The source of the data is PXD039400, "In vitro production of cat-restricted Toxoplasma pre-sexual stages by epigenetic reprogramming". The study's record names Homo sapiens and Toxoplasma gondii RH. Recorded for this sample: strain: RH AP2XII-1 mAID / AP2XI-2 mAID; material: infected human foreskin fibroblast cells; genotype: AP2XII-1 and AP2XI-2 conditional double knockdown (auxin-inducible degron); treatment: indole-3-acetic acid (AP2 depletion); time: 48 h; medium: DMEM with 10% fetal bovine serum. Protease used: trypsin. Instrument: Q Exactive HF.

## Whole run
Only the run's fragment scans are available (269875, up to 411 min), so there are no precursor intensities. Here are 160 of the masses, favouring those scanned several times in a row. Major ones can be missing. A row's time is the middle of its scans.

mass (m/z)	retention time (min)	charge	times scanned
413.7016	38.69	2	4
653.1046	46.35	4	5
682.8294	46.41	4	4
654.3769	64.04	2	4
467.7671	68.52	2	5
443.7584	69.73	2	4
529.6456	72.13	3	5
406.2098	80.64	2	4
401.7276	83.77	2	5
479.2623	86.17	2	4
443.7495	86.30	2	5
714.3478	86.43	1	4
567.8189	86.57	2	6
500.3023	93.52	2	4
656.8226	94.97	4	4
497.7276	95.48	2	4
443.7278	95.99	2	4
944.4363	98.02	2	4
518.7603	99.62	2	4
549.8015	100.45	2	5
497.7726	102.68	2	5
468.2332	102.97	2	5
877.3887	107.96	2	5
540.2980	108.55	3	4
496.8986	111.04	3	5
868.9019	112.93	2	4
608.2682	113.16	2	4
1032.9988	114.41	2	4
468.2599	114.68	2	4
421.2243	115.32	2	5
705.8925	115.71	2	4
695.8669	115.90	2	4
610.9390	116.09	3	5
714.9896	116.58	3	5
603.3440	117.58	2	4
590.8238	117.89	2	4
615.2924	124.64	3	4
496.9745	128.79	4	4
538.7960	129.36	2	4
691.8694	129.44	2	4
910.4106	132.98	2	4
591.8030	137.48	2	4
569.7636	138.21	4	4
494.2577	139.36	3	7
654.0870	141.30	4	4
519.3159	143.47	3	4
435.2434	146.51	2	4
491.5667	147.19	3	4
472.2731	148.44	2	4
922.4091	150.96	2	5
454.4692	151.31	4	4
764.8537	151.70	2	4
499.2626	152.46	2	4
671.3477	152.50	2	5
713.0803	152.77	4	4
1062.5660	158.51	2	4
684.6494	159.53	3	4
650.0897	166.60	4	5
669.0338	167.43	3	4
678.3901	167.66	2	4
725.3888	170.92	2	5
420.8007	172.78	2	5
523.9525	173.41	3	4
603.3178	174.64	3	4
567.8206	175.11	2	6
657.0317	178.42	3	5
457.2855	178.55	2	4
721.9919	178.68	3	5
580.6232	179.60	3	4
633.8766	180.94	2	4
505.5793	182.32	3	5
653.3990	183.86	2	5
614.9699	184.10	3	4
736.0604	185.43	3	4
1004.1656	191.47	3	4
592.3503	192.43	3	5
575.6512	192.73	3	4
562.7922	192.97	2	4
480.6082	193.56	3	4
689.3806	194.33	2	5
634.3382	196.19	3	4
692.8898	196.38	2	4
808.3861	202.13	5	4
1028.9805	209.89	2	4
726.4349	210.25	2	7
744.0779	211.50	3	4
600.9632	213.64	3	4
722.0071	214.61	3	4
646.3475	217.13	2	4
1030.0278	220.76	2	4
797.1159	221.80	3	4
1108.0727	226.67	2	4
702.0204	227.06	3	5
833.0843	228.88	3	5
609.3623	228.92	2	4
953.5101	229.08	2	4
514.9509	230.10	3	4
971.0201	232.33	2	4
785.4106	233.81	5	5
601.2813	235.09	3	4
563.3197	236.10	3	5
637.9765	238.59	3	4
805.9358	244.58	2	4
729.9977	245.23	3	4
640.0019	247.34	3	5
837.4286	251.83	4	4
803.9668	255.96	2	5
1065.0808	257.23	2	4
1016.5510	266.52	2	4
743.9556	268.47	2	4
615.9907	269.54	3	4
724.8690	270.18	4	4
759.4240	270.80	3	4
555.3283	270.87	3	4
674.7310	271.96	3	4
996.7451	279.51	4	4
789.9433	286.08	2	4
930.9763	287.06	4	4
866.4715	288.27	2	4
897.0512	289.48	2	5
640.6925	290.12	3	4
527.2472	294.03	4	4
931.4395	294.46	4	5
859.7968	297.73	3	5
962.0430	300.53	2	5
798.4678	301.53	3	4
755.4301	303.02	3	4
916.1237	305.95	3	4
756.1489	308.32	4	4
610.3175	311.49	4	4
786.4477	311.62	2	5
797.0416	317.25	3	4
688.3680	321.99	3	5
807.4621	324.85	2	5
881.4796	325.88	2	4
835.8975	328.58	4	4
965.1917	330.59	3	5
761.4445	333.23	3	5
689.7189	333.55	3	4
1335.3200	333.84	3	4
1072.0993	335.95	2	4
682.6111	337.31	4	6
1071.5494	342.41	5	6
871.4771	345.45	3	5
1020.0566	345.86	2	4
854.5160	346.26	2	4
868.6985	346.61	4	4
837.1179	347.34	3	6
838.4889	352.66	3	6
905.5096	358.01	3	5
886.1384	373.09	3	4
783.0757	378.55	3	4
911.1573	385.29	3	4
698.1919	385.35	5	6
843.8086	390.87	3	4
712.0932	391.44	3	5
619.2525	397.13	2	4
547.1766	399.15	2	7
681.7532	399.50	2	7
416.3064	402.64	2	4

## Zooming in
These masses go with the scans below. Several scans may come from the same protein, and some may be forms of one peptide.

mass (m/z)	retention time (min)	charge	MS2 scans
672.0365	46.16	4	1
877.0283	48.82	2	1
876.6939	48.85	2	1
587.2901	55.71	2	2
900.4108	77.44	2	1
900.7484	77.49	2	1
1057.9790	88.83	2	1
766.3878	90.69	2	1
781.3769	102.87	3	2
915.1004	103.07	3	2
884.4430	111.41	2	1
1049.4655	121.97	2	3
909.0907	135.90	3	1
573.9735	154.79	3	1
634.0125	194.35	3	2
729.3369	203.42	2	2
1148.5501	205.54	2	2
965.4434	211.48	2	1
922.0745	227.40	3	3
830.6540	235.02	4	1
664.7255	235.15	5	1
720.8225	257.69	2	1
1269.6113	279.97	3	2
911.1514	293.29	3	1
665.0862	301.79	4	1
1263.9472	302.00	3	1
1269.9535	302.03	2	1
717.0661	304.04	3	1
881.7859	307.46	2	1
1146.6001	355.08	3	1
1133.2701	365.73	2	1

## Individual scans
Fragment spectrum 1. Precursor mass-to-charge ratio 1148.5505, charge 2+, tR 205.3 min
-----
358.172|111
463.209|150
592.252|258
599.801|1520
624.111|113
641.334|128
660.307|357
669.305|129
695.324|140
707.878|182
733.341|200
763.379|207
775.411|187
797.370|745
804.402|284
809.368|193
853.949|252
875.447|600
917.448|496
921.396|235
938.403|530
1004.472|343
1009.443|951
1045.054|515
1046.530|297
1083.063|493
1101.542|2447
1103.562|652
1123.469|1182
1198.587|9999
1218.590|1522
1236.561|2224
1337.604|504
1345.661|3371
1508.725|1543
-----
Best candidate: no peptide assigned
A peptide near this m/z would explain some peaks: HTNVQDNEAGGITQQIGATYFPPEALVEQC(cam)R, charge 3, m/z 1148.55; its peaks: 463.209 y_3, 592.252 y_4, 804.402 y_6, 1101.542 y_9, 1123.469 b_11, 1198.587 y_10, 1236.561 b_12, 1337.604 b_13, 1345.661 y_11, 1508.725 y_12

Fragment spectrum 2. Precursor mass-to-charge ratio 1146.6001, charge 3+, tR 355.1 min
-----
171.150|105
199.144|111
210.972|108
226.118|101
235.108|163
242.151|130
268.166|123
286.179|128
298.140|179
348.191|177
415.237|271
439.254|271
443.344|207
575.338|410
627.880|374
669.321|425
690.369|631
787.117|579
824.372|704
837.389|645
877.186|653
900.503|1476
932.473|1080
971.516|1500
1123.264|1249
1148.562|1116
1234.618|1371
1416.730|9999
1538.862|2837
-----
Best candidate: VVSFLEITLSFDALDQKDPGYQAPIDESLVK [weak]
Source protein: Alba 1 (BN1205_052050, B9PYK5, Toxoplasma gondii), if the peptide is right
Marked peaks: 171.150 a_2, 199.144 b_2, 235.108 internal SF, 268.166 b_3-H2O, 286.179 b_3, 348.191 internal SFL, 415.237 b_4-H2O, 575.338 y_5, 690.369 y_6, 900.503 y_8, 1416.730 y_13

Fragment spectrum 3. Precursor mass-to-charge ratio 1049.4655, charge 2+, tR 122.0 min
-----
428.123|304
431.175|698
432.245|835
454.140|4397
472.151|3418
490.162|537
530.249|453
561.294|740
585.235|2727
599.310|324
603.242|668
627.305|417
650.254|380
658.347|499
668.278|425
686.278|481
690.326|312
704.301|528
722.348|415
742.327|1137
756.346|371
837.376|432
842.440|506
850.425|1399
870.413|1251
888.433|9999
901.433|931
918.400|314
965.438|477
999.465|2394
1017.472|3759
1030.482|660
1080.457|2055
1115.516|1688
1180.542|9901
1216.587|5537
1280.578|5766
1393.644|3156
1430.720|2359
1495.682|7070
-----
Best candidate: C(pyrocam)GSTTITDVYEPTEEGLDK [moderate]
Source protein: Alba 1 (BN1205_052050, B9PYK5, Toxoplasma gondii), if the peptide is right
Marked peaks: 432.245 y_4, 472.151 b_5-H2O, 490.162 b_5, 561.294 y_5, 585.235 b_6-H2O, 603.242 b_6, 686.278 b_7-H2O, 690.326 y_6, 704.301 b_7, 870.413 y_8-H2O, 888.433 y_8, 918.400 b_9, 999.465 y_9-H2O, 1017.472 y_9, 1180.542 y_10, 1495.682 y_13

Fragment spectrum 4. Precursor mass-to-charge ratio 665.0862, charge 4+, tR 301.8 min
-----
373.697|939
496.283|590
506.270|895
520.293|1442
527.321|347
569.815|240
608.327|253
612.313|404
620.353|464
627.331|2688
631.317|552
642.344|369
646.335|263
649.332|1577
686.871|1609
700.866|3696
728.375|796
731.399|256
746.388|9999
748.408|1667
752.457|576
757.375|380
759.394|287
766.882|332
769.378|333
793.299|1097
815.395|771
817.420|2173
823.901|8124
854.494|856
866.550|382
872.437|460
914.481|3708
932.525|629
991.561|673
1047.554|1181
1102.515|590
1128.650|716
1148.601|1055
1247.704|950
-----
Best candidate: KLGIDDLVHFDFMDPPAPETLMR [very strong]
Source protein: RNA helicase (BN1205_022010, B6KK38, Toxoplasma gondii)
Marked peaks: 373.697 y_6²⁺, 496.283 b_9²⁺, 506.270 y_9²⁺, 520.293 y_4, 527.321 b_5, 569.815 b_10²⁺, 627.331 b_11²⁺, 631.317 y_5-H2O, 642.344 b_6, 649.332 y_5, 700.866 b_12²⁺, 728.375 y_6-H2O, 746.388 y_6, 757.375 b_13-H2O²⁺, 815.395 b_14-NH3²⁺, 817.420 y_7, 823.901 b_14²⁺, 854.494 b_8, 872.437 b_15²⁺, 914.481 y_8, 991.561 b_9

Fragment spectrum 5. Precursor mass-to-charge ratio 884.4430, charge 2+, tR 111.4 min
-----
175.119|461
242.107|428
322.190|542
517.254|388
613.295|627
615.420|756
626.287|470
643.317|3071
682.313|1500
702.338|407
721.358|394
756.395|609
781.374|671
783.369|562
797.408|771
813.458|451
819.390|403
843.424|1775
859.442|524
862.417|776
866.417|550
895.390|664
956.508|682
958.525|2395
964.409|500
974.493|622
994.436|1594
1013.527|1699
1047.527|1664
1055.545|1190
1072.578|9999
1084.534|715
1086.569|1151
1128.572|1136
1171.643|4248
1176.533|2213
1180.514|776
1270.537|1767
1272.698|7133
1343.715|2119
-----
Best candidate: YGDSATVNNNDLLTLR picked at isotope +2 [strong]
Source protein: Histone deacetylase HDAC5 (TGRH88_036800, A0A7J6K8X3, Toxoplasma gondii)
Marked peaks: 175.119 y_1, 615.420 y_5, 958.525 y_8, 1055.545 y_9-NH3, 1072.578 y_9, 1171.643 y_10, 1272.698 y_11, 1343.715 y_12

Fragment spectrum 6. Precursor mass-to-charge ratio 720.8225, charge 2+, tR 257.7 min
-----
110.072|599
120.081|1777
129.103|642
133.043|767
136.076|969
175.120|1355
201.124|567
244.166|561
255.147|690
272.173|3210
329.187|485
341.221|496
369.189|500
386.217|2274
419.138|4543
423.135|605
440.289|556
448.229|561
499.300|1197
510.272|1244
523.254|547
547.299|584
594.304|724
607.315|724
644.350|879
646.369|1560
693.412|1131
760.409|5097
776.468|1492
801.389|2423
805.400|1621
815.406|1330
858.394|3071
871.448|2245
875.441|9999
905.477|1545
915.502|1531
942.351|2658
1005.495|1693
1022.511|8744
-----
Best candidate: (pyro)-QFC(cam)FDNFLNPR [very strong]
Source protein: RNA helicase (BN1205_022010, B6KK38, Toxoplasma gondii)
Marked peaks: 120.081 Imm-F, 133.043 Imm-C(cam), 175.120 y_1, 255.147 y_2-NH3, 272.173 y_2, 369.189 y_3-NH3, 386.217 y_3, 419.138 b_3, 423.135 internal C(cam)FD, 499.300 y_4, 646.369 y_5, 760.409 y_6, 875.441 y_7, 942.351 b_7, 1005.495 y_8-NH3, 1022.511 y_8

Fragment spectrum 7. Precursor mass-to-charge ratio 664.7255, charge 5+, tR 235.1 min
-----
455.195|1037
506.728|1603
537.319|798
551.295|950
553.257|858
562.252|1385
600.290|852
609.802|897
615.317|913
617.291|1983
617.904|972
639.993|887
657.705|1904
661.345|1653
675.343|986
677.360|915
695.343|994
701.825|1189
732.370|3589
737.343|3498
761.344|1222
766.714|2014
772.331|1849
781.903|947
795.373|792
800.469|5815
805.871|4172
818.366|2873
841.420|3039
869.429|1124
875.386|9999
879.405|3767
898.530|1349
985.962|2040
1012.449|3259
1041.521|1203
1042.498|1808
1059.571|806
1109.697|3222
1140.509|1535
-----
Best candidate: FSHLDGDHLTLLNVFHAYVQHGGGSPESER [very strong]
Source protein: RNA helicase (BN1205_022010, B6KK38, Toxoplasma gondii)
Marked peaks: 455.195 b_8²⁺, 506.728 y_10²⁺, 553.257 b_10-H2O²⁺, 609.802 b_11-H2O²⁺, 617.291 y_5, 617.904 y_28⁵⁺, 639.993 b_17³⁺, 675.343 b_12²⁺, 695.343 y_19³⁺, 701.825 y_13²⁺, 732.370 b_13²⁺, 737.343 y_14²⁺, 761.344 y_7, 766.714 y_21³⁺, 772.331 b_7, 781.903 b_14²⁺, 805.871 y_15²⁺, 818.366 y_8, 875.386 y_9, 879.405 y_16²⁺, 985.962 y_18²⁺, 1012.449 y_10, 1042.498 y_19²⁺, 1140.509 y_11

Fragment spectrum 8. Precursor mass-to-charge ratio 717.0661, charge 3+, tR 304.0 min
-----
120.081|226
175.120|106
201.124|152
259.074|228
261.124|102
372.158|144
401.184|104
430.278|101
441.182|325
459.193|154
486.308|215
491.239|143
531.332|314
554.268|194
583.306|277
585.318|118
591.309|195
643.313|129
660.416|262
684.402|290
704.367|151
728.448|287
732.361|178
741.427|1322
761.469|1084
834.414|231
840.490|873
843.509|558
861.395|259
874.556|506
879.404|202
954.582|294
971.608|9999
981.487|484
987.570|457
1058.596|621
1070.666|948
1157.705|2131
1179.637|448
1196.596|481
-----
Best candidate: EM(ox)LSIAAM(ox)LSVPLTFLRPK [strong]
Source protein: RNA helicase (BN1205_022010, B6KK38, Toxoplasma gondii)
Marked peaks: 120.081 Imm-F, 201.124 internal LS, 259.074 b_2-H2O, 372.158 b_3-H2O, 459.193 b_4-H2O, 486.308 y_8²⁺, 643.313 b_6-H2O, 660.416 y_5, 704.367 a_7, 728.448 internal PLTFLR, 732.361 b_7, 761.469 y_6, 861.395 b_8-H2O, 874.556 y_7, 879.404 b_8, 954.582 y_8-NH3, 971.608 y_8, 1070.666 y_9, 1157.705 y_10

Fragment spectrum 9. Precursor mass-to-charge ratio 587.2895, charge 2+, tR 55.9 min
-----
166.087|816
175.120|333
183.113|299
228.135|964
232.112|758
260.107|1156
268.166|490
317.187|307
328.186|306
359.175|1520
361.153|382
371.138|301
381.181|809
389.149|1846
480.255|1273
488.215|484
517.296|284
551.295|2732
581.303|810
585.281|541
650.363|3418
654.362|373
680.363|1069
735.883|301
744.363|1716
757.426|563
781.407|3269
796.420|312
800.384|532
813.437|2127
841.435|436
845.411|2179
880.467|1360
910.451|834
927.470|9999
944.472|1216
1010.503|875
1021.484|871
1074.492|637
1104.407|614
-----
Best candidate: VM(ox)NYVAYAAR [very strong]
Source protein: Alba 1 (BN1205_052050, B9PYK5, Toxoplasma gondii)
Marked peaks: 175.120 y_1, 183.113 b_2-CH4SO, 317.187 y_3, 361.153 b_3, 480.255 y_4, 551.295 y_5, 650.363 y_6, 813.437 y_7, 910.451 y_8-NH3, 927.470 y_8, 1010.503 y_9-CH4SO, 1074.492 y_9

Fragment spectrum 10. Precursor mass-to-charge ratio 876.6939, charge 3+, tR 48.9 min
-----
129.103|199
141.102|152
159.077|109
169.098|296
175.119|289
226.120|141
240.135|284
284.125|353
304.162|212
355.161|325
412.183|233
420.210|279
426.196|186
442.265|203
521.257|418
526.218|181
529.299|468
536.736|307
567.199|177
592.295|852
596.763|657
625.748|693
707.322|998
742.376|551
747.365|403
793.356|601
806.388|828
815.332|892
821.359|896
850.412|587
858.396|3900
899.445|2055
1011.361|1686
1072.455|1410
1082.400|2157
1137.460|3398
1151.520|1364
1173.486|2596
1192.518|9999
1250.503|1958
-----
Best candidate: DAPAAGDNSAHC(cam)GPDPC(cam)EVDATGSEK [strong]
Source protein: Histone deacetylase HDAC5 (TGRH88_036800, A0A7J6K8X3, Toxoplasma gondii)
Marked peaks: 129.103 y_1-H2O, 141.102 internal AP-CO, 159.077 a_2, 169.098 internal AP, 240.135 internal APA, 284.125 b_3, 355.161 b_4, 412.183 internal PAAGD, 420.210 y_4, 426.196 b_5, 521.257 y_5, 592.295 y_6, 596.763 y_11²⁺, 707.322 y_7, 806.388 y_8, 1137.460 y_22²⁺, 1192.518 y_11

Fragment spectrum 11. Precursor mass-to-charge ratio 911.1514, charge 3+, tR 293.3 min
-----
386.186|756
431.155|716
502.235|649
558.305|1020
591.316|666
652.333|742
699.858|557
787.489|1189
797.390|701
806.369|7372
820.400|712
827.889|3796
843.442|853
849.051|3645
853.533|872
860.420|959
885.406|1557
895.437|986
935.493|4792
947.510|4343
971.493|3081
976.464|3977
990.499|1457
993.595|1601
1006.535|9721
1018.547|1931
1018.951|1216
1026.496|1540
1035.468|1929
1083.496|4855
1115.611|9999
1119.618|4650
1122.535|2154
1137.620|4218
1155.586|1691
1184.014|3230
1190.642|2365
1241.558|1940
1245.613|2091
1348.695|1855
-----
Best candidate: LGLGQLPIHSAIDADDPAC(cam)C(cam)LLLLR [weak]
Source protein: Histone deacetylase HDAC5 (TGRH88_036800, A0A7J6K8X3, Toxoplasma gondii), if the peptide is right
Marked peaks: 558.305 y_9²⁺, 699.858 y_12-H2O²⁺, 787.489 y_6, 947.510 y_7, 1018.547 y_8, 1115.611 y_9

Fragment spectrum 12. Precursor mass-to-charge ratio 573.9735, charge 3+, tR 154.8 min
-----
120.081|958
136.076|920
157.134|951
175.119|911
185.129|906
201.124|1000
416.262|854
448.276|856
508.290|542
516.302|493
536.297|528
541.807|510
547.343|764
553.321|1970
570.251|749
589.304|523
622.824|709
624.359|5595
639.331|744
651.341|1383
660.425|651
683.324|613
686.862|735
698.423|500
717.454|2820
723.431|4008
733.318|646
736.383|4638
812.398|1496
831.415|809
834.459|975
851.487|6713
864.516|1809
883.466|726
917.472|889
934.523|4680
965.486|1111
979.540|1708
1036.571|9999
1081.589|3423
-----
Best candidate: ALVAGYFM(ox)QVAHLQR [very strong]
Source protein: RNA helicase (BN1205_022010, B6KK38, Toxoplasma gondii)
Marked peaks: 120.081 Imm-F, 136.076 Imm-Y, 157.134 a_2, 175.119 y_1, 185.129 b_2, 416.262 y_3, 536.297 y_4-NH3, 553.321 y_4, 624.359 y_5, 723.431 y_6, 834.459 y_7-NH3, 851.487 y_7, 934.523 y_8-CH4SO, 1081.589 y_9-CH4SO

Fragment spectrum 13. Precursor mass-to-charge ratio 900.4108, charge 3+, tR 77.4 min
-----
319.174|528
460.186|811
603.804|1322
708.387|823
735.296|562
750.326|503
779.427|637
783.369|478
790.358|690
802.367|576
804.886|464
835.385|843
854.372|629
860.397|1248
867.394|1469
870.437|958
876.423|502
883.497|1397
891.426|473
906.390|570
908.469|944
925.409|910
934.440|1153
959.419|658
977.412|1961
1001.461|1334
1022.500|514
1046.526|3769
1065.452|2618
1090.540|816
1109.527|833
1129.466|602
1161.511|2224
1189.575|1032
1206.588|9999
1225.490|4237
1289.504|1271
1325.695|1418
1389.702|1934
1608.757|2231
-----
Best candidate: TPAGGSC(cam)FAGALGSEEPSNEAHEVAPR picked at isotope +1 [strong]
Source protein: Histone deacetylase HDAC5 (TGRH88_036800, A0A7J6K8X3, Toxoplasma gondii)
Marked peaks: 603.804 y_11²⁺, 708.387 y_6, 779.427 y_7, 804.886 y_15²⁺, 891.426 y_8-NH3, 906.390 b_10, 908.469 y_8, 959.419 b_11-H2O, 977.412 b_11, 1022.500 y_9, 1109.527 y_10, 1189.575 y_11-NH3, 1206.588 y_11, 1608.757 y_15

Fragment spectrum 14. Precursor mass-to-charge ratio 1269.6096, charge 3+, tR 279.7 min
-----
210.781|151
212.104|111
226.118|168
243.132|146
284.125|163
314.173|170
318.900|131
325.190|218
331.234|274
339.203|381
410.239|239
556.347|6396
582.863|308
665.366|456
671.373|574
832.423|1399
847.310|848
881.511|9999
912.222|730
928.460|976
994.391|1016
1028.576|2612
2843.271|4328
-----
Best candidate: ALEQLNYLGALDDEGELSPEGESM(ox)AEFPLDPQLAK picked at isotope +1 [weak]
Source protein: RNA helicase (BN1205_022010, B6KK38, Toxoplasma gondii), if the peptide is right
Marked peaks: 226.118 internal PQ, 243.132 internal LE, 284.125 internal PEG, 314.173 b_3, 331.234 y_3, 339.203 internal PQL, 410.239 internal PQLA, 556.347 y_5, 671.373 y_6, 832.423 b_7, 881.511 y_8, 1028.576 y_9, 2843.271 y_27-H2O

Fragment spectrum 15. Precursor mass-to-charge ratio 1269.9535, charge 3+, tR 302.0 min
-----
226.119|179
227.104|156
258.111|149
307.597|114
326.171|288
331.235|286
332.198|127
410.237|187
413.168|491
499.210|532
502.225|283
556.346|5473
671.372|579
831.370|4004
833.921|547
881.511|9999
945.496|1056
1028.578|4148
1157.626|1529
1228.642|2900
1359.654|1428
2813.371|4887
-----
Best candidate: ALEQLNYLGALDDEGELSPEGESM(ox)AEFPLDPQLAK picked at isotope +2 [weak] or ALELLNYLAALNDDGDLTELGSM(ox)MAEFPLDPQLAK [very weak]
More than one peptide fits the precursor and some of the fragments.
Source protein: RNA helicase (BN1205_022010, B6KK38, Toxoplasma gondii), if the peptide is right
Marked peaks under the best match: 226.119 internal PQ, 227.104 internal PE, 258.111 internal EQ, 326.171 internal PLD, 331.235 y_3, 410.237 internal PQLA, 413.168 internal PEGE, 556.346 y_5, 671.372 y_6, 881.511 y_8, 945.496 b_8, 1028.578 y_9, 1157.626 y_10, 1228.642 y_11

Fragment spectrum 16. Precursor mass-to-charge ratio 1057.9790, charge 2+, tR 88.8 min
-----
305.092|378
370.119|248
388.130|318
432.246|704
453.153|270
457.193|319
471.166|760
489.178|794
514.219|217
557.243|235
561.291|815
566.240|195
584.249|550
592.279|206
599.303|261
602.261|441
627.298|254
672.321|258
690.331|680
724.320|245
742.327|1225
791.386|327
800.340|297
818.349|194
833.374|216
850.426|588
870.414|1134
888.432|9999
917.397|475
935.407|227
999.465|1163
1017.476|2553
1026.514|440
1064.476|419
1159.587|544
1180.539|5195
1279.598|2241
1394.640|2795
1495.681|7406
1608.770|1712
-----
Best candidate: C(cam)GSTTITDVYEPTEEGLDK [very strong]
Source protein: Alba 1 (BN1205_052050, B9PYK5, Toxoplasma gondii)
Marked peaks: 305.092 b_3, 388.130 b_4-H2O, 432.246 y_4, 457.193 internal EPTE, 489.178 b_5-H2O, 514.219 internal PTEEG, 561.291 y_5, 602.261 b_6-H2O, 627.298 internal PTEEGL, 672.321 y_6-H2O, 690.331 y_6, 791.386 y_7, 870.414 y_8-H2O, 888.432 y_8, 917.397 b_9-H2O, 935.407 b_9, 999.465 y_9-H2O, 1017.476 y_9, 1180.539 y_10, 1279.598 y_11, 1394.640 y_12, 1495.681 y_13, 1608.770 y_14

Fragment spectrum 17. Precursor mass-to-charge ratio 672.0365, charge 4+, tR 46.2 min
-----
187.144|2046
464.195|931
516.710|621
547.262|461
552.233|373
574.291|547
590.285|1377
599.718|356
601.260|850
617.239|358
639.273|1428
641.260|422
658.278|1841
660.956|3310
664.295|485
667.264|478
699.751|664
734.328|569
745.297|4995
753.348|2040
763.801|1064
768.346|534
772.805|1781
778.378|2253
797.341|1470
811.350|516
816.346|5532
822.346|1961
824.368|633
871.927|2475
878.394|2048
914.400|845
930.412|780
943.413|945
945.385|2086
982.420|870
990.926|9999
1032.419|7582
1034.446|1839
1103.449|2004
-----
Best candidate: TLDGC(cam)ASPGPHASTETASEASGHC(cam)ER [strong]
Source protein: Histone deacetylase HDAC5 (TGRH88_036800, A0A7J6K8X3, Toxoplasma gondii)
Marked peaks: 187.144 a_2, 464.195 y_3, 516.710 y_9²⁺, 547.262 internal PGPHAS, 552.233 y_10²⁺, 601.260 y_4, 658.278 y_5, 660.956 y_19³⁺, 667.264 y_12²⁺, 745.297 y_6, 816.346 y_7, 945.385 y_8, 982.420 y_19-NH3²⁺, 990.926 y_19²⁺, 1032.419 y_9, 1034.446 y_20²⁺, 1103.449 y_10

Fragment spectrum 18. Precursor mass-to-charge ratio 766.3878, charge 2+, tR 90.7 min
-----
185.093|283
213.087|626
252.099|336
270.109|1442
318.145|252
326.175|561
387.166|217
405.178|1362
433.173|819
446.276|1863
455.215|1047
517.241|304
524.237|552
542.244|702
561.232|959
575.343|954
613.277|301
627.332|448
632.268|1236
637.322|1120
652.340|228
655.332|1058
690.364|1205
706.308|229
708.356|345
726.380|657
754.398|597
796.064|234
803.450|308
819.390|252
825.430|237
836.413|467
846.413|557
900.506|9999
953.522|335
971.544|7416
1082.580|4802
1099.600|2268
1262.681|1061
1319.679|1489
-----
Best candidate: DPGYQAPIDESLVK [very strong]
Source protein: Alba 1 (BN1205_052050, B9PYK5, Toxoplasma gondii)
Marked peaks: 185.093 a_2, 213.087 b_2, 252.099 b_3-H2O, 270.109 b_3, 318.145 internal PGY, 405.178 a_4, 433.173 b_4, 455.215 internal PIDE, 517.241 internal PGYQA, 542.244 internal PIDES, 561.232 b_5, 575.343 y_5, 632.268 b_6, 655.332 internal PIDESL, 690.364 y_6, 803.450 y_7, 900.506 y_8, 971.544 y_9, 1082.580 y_10-NH3, 1099.600 y_10, 1319.679 y_12

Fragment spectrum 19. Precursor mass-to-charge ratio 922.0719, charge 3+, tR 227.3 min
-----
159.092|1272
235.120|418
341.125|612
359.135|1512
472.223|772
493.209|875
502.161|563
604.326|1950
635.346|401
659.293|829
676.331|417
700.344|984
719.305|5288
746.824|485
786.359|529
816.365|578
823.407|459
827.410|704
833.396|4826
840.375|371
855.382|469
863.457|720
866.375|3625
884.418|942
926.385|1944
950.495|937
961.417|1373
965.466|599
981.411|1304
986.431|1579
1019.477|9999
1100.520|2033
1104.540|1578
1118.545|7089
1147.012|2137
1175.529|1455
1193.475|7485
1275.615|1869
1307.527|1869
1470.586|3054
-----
Best candidate: GDWLLEQAPHFYNPDDFPEC(cam)DAK [strong]
Source protein: RNA helicase (BN1205_022010, B6KK38, Toxoplasma gondii)
Marked peaks: 159.092 Imm-W, 235.120 internal PH, 341.125 b_3-H2O, 359.135 b_3, 472.223 b_4, 493.209 y_4, 502.161 internal PEC(cam)D, 659.293 internal PHFYN, 719.305 y_6, 786.359 b_13²⁺, 866.375 y_7, 926.385 y_15²⁺, 981.411 y_8, 1147.012 y_19²⁺, 1193.475 y_10, 1307.527 y_11, 1470.586 y_12
Likely also present: DSSC(cam)SPISSHILDSGVVWNDANLMR, charge 3, m/z 920.77; its peaks: 604.326 y_5, 833.396 y_7, 1019.477 y_8, 1118.545 y_9

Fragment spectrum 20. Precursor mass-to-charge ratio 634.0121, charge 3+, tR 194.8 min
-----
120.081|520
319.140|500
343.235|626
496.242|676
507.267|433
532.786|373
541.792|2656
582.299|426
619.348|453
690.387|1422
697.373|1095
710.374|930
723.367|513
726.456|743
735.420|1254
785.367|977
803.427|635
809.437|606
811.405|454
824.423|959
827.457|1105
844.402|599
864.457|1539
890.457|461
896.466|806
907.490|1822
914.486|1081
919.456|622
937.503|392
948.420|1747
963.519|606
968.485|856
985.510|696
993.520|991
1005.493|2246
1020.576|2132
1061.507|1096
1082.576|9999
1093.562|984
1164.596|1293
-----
Best candidate: GNFLLSSVPASHASFLPR [strong]
Source protein: AP2 domain transcription factor AP2XII-8 (BN1205_001280, B9QCQ8, Toxoplasma gondii)
Marked peaks: 120.081 Imm-F, 319.140 b_3, 532.786 y_10-H2O²⁺, 541.792 y_10²⁺, 619.348 y_5, 690.387 y_6, 809.437 y_7-H2O, 827.457 y_7, 896.466 y_8-H2O, 914.486 y_8, 968.485 y_9-NH3, 985.510 y_9, 1082.576 y_10

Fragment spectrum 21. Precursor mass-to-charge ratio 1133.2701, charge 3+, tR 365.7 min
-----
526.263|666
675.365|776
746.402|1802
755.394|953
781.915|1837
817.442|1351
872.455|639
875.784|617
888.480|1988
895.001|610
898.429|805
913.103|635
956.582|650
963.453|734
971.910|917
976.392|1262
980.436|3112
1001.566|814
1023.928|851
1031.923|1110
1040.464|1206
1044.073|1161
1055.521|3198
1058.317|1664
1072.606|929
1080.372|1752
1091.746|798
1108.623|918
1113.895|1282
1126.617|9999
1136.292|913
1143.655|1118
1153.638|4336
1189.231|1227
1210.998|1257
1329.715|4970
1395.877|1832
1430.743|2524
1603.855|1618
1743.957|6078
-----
Best candidate: LPSLSPPLSYAPGQTAAAATATGAEALAAAAAALDSK picked at isotope +2 [strong]
Source protein: Histone deacetylase HDAC5 (TGRH88_036800, A0A7J6K8X3, Toxoplasma gondii)
Marked peaks: 526.263 internal PGQTAA, 675.365 y_7, 746.402 y_8, 817.442 y_9, 888.480 y_10, 1001.566 y_11, 1072.606 y_12, 1108.623 b_11-H2O, 1126.617 b_11, 1329.715 y_15, 1430.743 y_16

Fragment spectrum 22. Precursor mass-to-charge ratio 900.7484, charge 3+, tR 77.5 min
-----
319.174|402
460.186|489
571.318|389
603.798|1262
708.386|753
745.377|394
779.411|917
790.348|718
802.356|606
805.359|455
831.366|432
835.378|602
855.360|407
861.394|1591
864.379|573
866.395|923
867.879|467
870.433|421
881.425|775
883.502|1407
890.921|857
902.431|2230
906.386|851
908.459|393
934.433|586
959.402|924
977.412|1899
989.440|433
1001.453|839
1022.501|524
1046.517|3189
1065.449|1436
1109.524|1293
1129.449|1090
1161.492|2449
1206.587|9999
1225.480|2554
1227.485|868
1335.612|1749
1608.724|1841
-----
Best candidate: TPAGGSC(cam)FAGALGSEEPSNEAHEVAPR picked at isotope +2 [strong]
Source protein: Histone deacetylase HDAC5 (TGRH88_036800, A0A7J6K8X3, Toxoplasma gondii)
Marked peaks: 571.318 y_5, 603.798 y_11²⁺, 708.386 y_6, 779.411 y_7, 861.394 y_16²⁺, 866.395 y_26³⁺, 906.386 b_10, 908.459 y_8, 959.402 b_11-H2O, 977.412 b_11, 1022.501 y_9, 1109.524 y_10, 1206.587 y_11, 1335.612 y_12, 1608.724 y_15

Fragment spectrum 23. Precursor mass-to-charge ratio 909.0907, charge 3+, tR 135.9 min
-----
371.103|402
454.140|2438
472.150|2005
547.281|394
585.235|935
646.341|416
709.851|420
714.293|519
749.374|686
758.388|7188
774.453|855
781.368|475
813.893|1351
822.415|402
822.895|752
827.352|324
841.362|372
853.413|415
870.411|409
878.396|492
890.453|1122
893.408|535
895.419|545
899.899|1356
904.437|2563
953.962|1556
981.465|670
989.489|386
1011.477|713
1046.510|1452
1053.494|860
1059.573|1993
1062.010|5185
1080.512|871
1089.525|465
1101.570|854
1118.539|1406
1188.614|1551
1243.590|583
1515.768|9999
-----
Best candidate: C(pyrocam)GSTTITDVYEPTEEGLDKVKEDR [moderate]
Source protein: Alba 1 (BN1205_052050, B9PYK5, Toxoplasma gondii), if the peptide is right
Marked peaks: 371.103 b_4-H2O, 472.150 b_5-H2O, 547.281 y_4, 585.235 b_6-H2O, 646.341 y_5, 709.851 y_12²⁺, 749.374 y_13-H2O²⁺, 758.388 y_13²⁺, 774.453 y_6, 813.893 y_14-H2O²⁺, 822.895 y_14²⁺, 895.419 y_15-H2O²⁺, 904.437 y_15²⁺, 953.962 y_16²⁺, 1011.477 y_17²⁺, 1053.494 y_18-NH3²⁺, 1059.573 y_9, 1062.010 y_18²⁺, 1118.539 y_19²⁺, 1188.614 y_10, 1515.768 y_13

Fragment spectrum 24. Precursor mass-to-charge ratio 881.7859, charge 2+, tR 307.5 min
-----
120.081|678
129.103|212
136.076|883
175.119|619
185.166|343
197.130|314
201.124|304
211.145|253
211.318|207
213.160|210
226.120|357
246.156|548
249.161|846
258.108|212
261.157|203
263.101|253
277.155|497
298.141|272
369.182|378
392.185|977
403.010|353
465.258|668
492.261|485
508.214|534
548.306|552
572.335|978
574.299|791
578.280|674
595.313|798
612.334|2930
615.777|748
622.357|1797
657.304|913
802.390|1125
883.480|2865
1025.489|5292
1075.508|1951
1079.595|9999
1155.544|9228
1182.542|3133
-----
Best candidate: unassigned

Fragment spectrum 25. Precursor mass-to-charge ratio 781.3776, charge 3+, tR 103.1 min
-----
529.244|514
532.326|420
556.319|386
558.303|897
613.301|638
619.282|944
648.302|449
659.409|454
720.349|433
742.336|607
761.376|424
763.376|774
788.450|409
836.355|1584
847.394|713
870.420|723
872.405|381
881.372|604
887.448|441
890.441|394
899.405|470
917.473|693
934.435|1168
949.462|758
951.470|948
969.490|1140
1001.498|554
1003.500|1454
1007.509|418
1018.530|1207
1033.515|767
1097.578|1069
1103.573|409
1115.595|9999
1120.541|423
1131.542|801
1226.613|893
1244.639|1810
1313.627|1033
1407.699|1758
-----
Against scan 16, the neutral mass is about 227.17 Da heavier. Shifted by that mass: scan 16's y_4 to 659.409 (y_6 here), y_5 to 788.450 (y_7 here), y_7 to 1018.530 (y_9 here), y_8 to 1115.595 (y_10 here), y_9 to 1244.639 (y_11 here).
Best candidate: C(cam)GSTTITDVYEPTEEGLDKVK [strong]
Source protein: Alba 1 (BN1205_052050, B9PYK5, Toxoplasma gondii)
Marked peaks: 558.303 y_10²⁺, 659.409 y_6, 788.450 y_7, 836.355 b_8, 1018.530 y_9, 1097.578 y_10-H2O, 1115.595 y_10, 1226.613 y_11-H2O, 1244.639 y_11, 1407.699 y_12

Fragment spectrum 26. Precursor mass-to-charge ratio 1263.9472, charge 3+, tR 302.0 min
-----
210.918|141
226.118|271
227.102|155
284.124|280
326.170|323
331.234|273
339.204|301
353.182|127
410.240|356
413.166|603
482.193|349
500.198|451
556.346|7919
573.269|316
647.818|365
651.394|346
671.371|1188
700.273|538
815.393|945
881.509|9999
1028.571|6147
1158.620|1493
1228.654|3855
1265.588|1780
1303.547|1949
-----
Best candidate: ALEQLNYLGALDDEGELSPEGESMAEFPLDPQLAK [weak]
Source protein: RNA helicase (BN1205_022010, B6KK38, Toxoplasma gondii), if the peptide is right
Marked peaks: 226.118 internal PQ, 227.102 internal PE, 284.124 internal PEG, 326.170 internal PLD, 331.234 y_3, 339.204 internal PQL, 410.240 internal PQLA, 413.166 internal PEGE, 500.198 internal PEGES, 556.346 y_5, 671.371 y_6, 815.393 b_7-NH3, 881.509 y_8, 1028.571 y_9, 1228.654 y_11

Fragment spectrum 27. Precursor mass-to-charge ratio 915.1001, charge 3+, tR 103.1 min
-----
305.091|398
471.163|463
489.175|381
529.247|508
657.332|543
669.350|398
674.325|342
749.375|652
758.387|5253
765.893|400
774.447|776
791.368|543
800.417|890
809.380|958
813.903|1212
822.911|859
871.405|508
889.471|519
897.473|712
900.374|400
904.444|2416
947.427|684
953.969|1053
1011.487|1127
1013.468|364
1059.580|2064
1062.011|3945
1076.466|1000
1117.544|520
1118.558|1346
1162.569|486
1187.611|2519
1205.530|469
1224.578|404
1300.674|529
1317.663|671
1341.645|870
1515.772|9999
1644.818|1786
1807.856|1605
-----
Best candidate: C(cam)GSTTITDVYEPTEEGLDKVKEDR picked at isotope +1 [very strong]
Source protein: Alba 1 (BN1205_052050, B9PYK5, Toxoplasma gondii)
Marked peaks: 305.091 b_3, 489.175 b_5-H2O, 749.375 y_13-H2O²⁺, 758.387 y_13²⁺, 774.447 y_6, 813.903 y_14-H2O²⁺, 822.911 y_14²⁺, 889.471 y_7, 904.444 y_15²⁺, 953.969 y_16²⁺, 1011.487 y_17²⁺, 1059.580 y_9, 1062.011 y_18²⁺, 1118.558 y_19²⁺, 1162.569 b_21²⁺, 1317.663 y_11, 1515.772 y_13, 1644.818 y_14, 1807.856 y_15

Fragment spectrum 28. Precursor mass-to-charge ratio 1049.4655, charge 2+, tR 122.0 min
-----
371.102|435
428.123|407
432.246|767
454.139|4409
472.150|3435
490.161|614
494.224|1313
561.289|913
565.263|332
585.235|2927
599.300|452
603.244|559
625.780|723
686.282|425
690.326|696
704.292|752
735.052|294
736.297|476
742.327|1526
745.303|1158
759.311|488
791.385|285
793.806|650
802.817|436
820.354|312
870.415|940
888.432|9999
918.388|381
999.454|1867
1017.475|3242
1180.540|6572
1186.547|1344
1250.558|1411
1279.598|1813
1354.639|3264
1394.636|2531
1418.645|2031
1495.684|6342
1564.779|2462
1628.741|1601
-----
Against scan 16, this peptide measures about 17.03 Da lighter. The peaks in common include that scan's y_6, y_7, y_8, y_9, y_10, y_11, y_12 and y_13. Moved by the same mass: that scan's b_9 to 918.388.
Best candidate: C(pyrocam)GSTTITDVYEPTEEGLDK [moderate]
Source protein: Alba 1 (BN1205_052050, B9PYK5, Toxoplasma gondii), if the peptide is right
Marked peaks: 371.102 b_4-H2O, 432.246 y_4, 472.150 b_5-H2O, 490.161 b_5, 561.289 y_5, 585.235 b_6-H2O, 603.244 b_6, 686.282 b_7-H2O, 690.326 y_6, 704.292 b_7, 791.385 y_7, 870.415 y_8-H2O, 888.432 y_8, 918.388 b_9, 1017.475 y_9, 1180.540 y_10, 1279.598 y_11, 1394.636 y_12, 1495.684 y_13

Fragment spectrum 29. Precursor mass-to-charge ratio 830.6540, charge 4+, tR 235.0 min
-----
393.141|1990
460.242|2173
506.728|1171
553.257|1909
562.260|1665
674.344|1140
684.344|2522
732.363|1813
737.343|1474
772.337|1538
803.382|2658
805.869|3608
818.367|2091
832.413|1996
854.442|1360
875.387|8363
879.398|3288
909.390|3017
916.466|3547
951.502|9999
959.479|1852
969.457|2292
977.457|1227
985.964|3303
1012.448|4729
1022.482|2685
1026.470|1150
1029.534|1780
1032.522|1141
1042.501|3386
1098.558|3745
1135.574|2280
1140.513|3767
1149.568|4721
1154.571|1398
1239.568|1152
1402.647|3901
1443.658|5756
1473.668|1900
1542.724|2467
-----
Same neutral mass as scan 7, at another charge and at about the same time. Recurring here: scan 7's y_10, y_10²⁺, y_11, y_14²⁺, y_15²⁺, y_16²⁺, y_18²⁺ and y_19²⁺.
Best candidate: FSHLDGDHLTLLNVFHAYVQHGGGSPESER [very strong]
Source protein: RNA helicase (BN1205_022010, B6KK38, Toxoplasma gondii)
Marked peaks: 506.728 y_10²⁺, 553.257 b_10-H2O²⁺, 562.260 b_10²⁺, 732.363 b_13²⁺, 737.343 y_14²⁺, 772.337 b_7, 805.869 y_15²⁺, 818.367 y_8, 875.387 y_9, 879.398 y_16²⁺, 909.390 b_8, 959.479 b_17²⁺, 977.457 y_18-NH3²⁺, 985.964 y_18²⁺, 1012.448 y_10, 1022.482 b_9, 1032.522 b_18-NH3²⁺, 1042.501 y_19²⁺, 1140.513 y_11, 1149.568 y_21²⁺, 1154.571 b_20²⁺, 1239.568 y_12, 1402.647 y_13, 1473.668 y_14

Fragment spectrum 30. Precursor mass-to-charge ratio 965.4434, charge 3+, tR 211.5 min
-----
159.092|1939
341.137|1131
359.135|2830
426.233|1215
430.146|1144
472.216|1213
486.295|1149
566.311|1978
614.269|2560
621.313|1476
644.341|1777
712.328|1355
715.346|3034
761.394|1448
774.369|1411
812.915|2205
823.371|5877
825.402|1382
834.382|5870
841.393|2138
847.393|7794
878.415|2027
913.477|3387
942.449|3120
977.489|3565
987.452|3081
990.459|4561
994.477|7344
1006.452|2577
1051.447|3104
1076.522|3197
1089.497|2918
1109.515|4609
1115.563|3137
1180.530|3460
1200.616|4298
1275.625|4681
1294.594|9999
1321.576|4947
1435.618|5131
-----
Best candidate: GDWLLEQAPHFYNPDDFPEC(cam)DAKK picked at isotope +2 [strong]
Source protein: RNA helicase (BN1205_022010, B6KK38, Toxoplasma gondii)
Marked peaks: 159.092 Imm-W, 359.135 b_3, 472.216 b_4, 621.313 y_5, 847.393 y_7, 994.477 y_8, 1109.515 y_9, 1321.576 y_11, 1435.618 y_12

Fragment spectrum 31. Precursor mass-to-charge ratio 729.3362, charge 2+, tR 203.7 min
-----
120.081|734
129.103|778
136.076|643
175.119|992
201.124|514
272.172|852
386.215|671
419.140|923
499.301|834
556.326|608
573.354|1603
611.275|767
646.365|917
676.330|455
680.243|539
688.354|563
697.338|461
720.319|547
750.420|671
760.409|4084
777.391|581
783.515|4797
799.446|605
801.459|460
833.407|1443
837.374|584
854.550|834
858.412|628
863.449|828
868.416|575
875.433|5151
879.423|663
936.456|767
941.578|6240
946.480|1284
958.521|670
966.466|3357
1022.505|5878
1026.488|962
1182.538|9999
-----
Relative to scan 6, this peptide measures about 17.03 Da heavier. The peaks in common include that scan's y_1, y_2, y_3, y_4, y_5, y_6, y_7 and y_8.
Best candidate: QFC(cam)FDNFLNPR [very strong]
Source protein: RNA helicase (BN1205_022010, B6KK38, Toxoplasma gondii)
Marked peaks: 120.081 Imm-F, 175.119 y_1, 272.172 y_2, 386.215 y_3, 419.140 b_3-NH3, 499.301 y_4, 646.365 y_5, 680.243 b_5-H2O, 760.409 y_6, 858.412 y_7-NH3, 875.433 y_7, 1022.505 y_8, 1182.538 y_9

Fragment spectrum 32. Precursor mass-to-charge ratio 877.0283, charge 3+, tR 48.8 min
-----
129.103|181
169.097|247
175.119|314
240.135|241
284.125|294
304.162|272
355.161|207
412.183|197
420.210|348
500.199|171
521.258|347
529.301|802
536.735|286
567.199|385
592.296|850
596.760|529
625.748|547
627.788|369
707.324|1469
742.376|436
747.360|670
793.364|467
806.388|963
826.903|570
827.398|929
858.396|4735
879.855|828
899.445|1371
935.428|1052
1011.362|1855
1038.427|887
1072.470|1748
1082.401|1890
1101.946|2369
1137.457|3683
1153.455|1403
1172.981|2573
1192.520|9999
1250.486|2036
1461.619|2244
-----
Best candidate: DAPAAGDNSAHC(cam)GPDPC(cam)EVDATGSEK picked at isotope +1 [strong]
Source protein: Histone deacetylase HDAC5 (TGRH88_036800, A0A7J6K8X3, Toxoplasma gondii)
Marked peaks: 129.103 y_1-H2O, 169.097 internal AP, 240.135 internal APA, 284.125 b_3, 355.161 b_4, 412.183 internal PAAGD, 420.210 y_4, 521.258 y_5, 592.296 y_6, 596.760 y_11²⁺, 707.324 y_7, 806.388 y_8, 879.855 y_16²⁺, 935.428 y_9, 1101.946 y_21²⁺, 1137.457 y_22²⁺, 1172.981 y_23²⁺, 1192.520 y_11, 1461.619 y_14

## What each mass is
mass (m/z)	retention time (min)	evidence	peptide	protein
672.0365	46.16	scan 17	TLDGC(cam)ASPGPHASTETASEASGHC(cam)ER	Histone deacetylase HDAC5 (A0A7J6K8X3)
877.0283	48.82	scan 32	DAPAAGDNSAHC(cam)GPDPC(cam)EVDATGSEK picked at isotope +1	Histone deacetylase HDAC5 (A0A7J6K8X3)
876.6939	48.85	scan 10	DAPAAGDNSAHC(cam)GPDPC(cam)EVDATGSEK	Histone deacetylase HDAC5 (A0A7J6K8X3)
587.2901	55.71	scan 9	VM(ox)NYVAYAAR	Alba 1 (B9PYK5)
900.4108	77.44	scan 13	TPAGGSC(cam)FAGALGSEEPSNEAHEVAPR picked at isotope +1	Histone deacetylase HDAC5 (A0A7J6K8X3)
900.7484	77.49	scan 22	TPAGGSC(cam)FAGALGSEEPSNEAHEVAPR picked at isotope +2	Histone deacetylase HDAC5 (A0A7J6K8X3)
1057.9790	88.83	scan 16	C(cam)GSTTITDVYEPTEEGLDK	Alba 1 (B9PYK5)
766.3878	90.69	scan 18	DPGYQAPIDESLVK	Alba 1 (B9PYK5)
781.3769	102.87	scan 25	C(cam)GSTTITDVYEPTEEGLDKVK	Alba 1 (B9PYK5)
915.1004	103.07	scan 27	C(cam)GSTTITDVYEPTEEGLDKVKEDR picked at isotope +1	Alba 1 (B9PYK5)
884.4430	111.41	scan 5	YGDSATVNNNDLLTLR picked at isotope +2	Histone deacetylase HDAC5 (A0A7J6K8X3)
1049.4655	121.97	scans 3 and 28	C(pyrocam)GSTTITDVYEPTEEGLDK (uncertain)	Alba 1 (B9PYK5), if the peptide is right
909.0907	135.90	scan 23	C(pyrocam)GSTTITDVYEPTEEGLDKVKEDR (uncertain)	Alba 1 (B9PYK5), if the peptide is right
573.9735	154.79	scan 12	ALVAGYFM(ox)QVAHLQR	RNA helicase (B6KK38)
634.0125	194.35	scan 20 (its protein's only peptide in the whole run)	GNFLLSSVPASHASFLPR	AP2 domain transcription factor AP2XII-8 (B9QCQ8) (rests on one peptide)
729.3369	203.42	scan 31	QFC(cam)FDNFLNPR	RNA helicase (B6KK38)
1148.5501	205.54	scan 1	unassigned	-
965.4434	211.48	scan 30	GDWLLEQAPHFYNPDDFPEC(cam)DAKK picked at isotope +2	RNA helicase (B6KK38)
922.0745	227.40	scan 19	GDWLLEQAPHFYNPDDFPEC(cam)DAK	RNA helicase (B6KK38)
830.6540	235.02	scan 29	FSHLDGDHLTLLNVFHAYVQHGGGSPESER	RNA helicase (B6KK38)
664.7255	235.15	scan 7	FSHLDGDHLTLLNVFHAYVQHGGGSPESER	RNA helicase (B6KK38)
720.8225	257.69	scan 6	(pyro)-QFC(cam)FDNFLNPR	RNA helicase (B6KK38)
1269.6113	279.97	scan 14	ALEQLNYLGALDDEGELSPEGESM(ox)AEFPLDPQLAK picked at isotope +1 (uncertain)	RNA helicase (B6KK38), if the peptide is right
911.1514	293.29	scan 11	LGLGQLPIHSAIDADDPAC(cam)C(cam)LLLLR (uncertain)	Histone deacetylase HDAC5 (A0A7J6K8X3), if the peptide is right
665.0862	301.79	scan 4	KLGIDDLVHFDFMDPPAPETLMR	RNA helicase (B6KK38)
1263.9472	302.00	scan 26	ALEQLNYLGALDDEGELSPEGESMAEFPLDPQLAK (uncertain)	RNA helicase (B6KK38), if the peptide is right
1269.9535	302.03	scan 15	ALEQLNYLGALDDEGELSPEGESM(ox)AEFPLDPQLAK picked at isotope +2 (only a guess)	RNA helicase (B6KK38), if the peptide is right
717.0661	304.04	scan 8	EM(ox)LSIAAM(ox)LSVPLTFLRPK	RNA helicase (B6KK38)
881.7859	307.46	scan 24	unassigned	-
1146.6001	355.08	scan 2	VVSFLEITLSFDALDQKDPGYQAPIDESLVK (uncertain)	Alba 1 (B9PYK5), if the peptide is right
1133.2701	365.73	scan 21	LPSLSPPLSYAPGQTAAAATATGAEALAAAAAALDSK picked at isotope +2	Histone deacetylase HDAC5 (A0A7J6K8X3)

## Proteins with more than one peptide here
- Scans 4, 6, 7, 8, 12, 19, 29, 30 and 31: 7 peptides of RNA helicase (BN1205_022010, B6KK38, Toxoplasma gondii). These scans cover residues 499-521, 569-587, 600-640, 680-694 and 743-766 of its 801 residues. Scans 14, 15 and 26 may belong here too.
- Scans 5, 10, 13, 17, 21, 22 and 32: 5 peptides of Histone deacetylase HDAC5 (TGRH88_036800, A0A7J6K8X3, Toxoplasma gondii). These scans cover residues 754-790, 974-999, 1253-1279, 1362-1387 and 1426-1441 of its 1452 residues. Scan 11 may belong here too.
- Scans 9, 16, 18, 25 and 27: 5 peptides of Alba 1 (BN1205_052050, B9PYK5, Toxoplasma gondii). These scans cover residues 27-36, 78-101 and 119-132 of its 247 residues. Scans 2, 3, 23 and 28 may belong here too.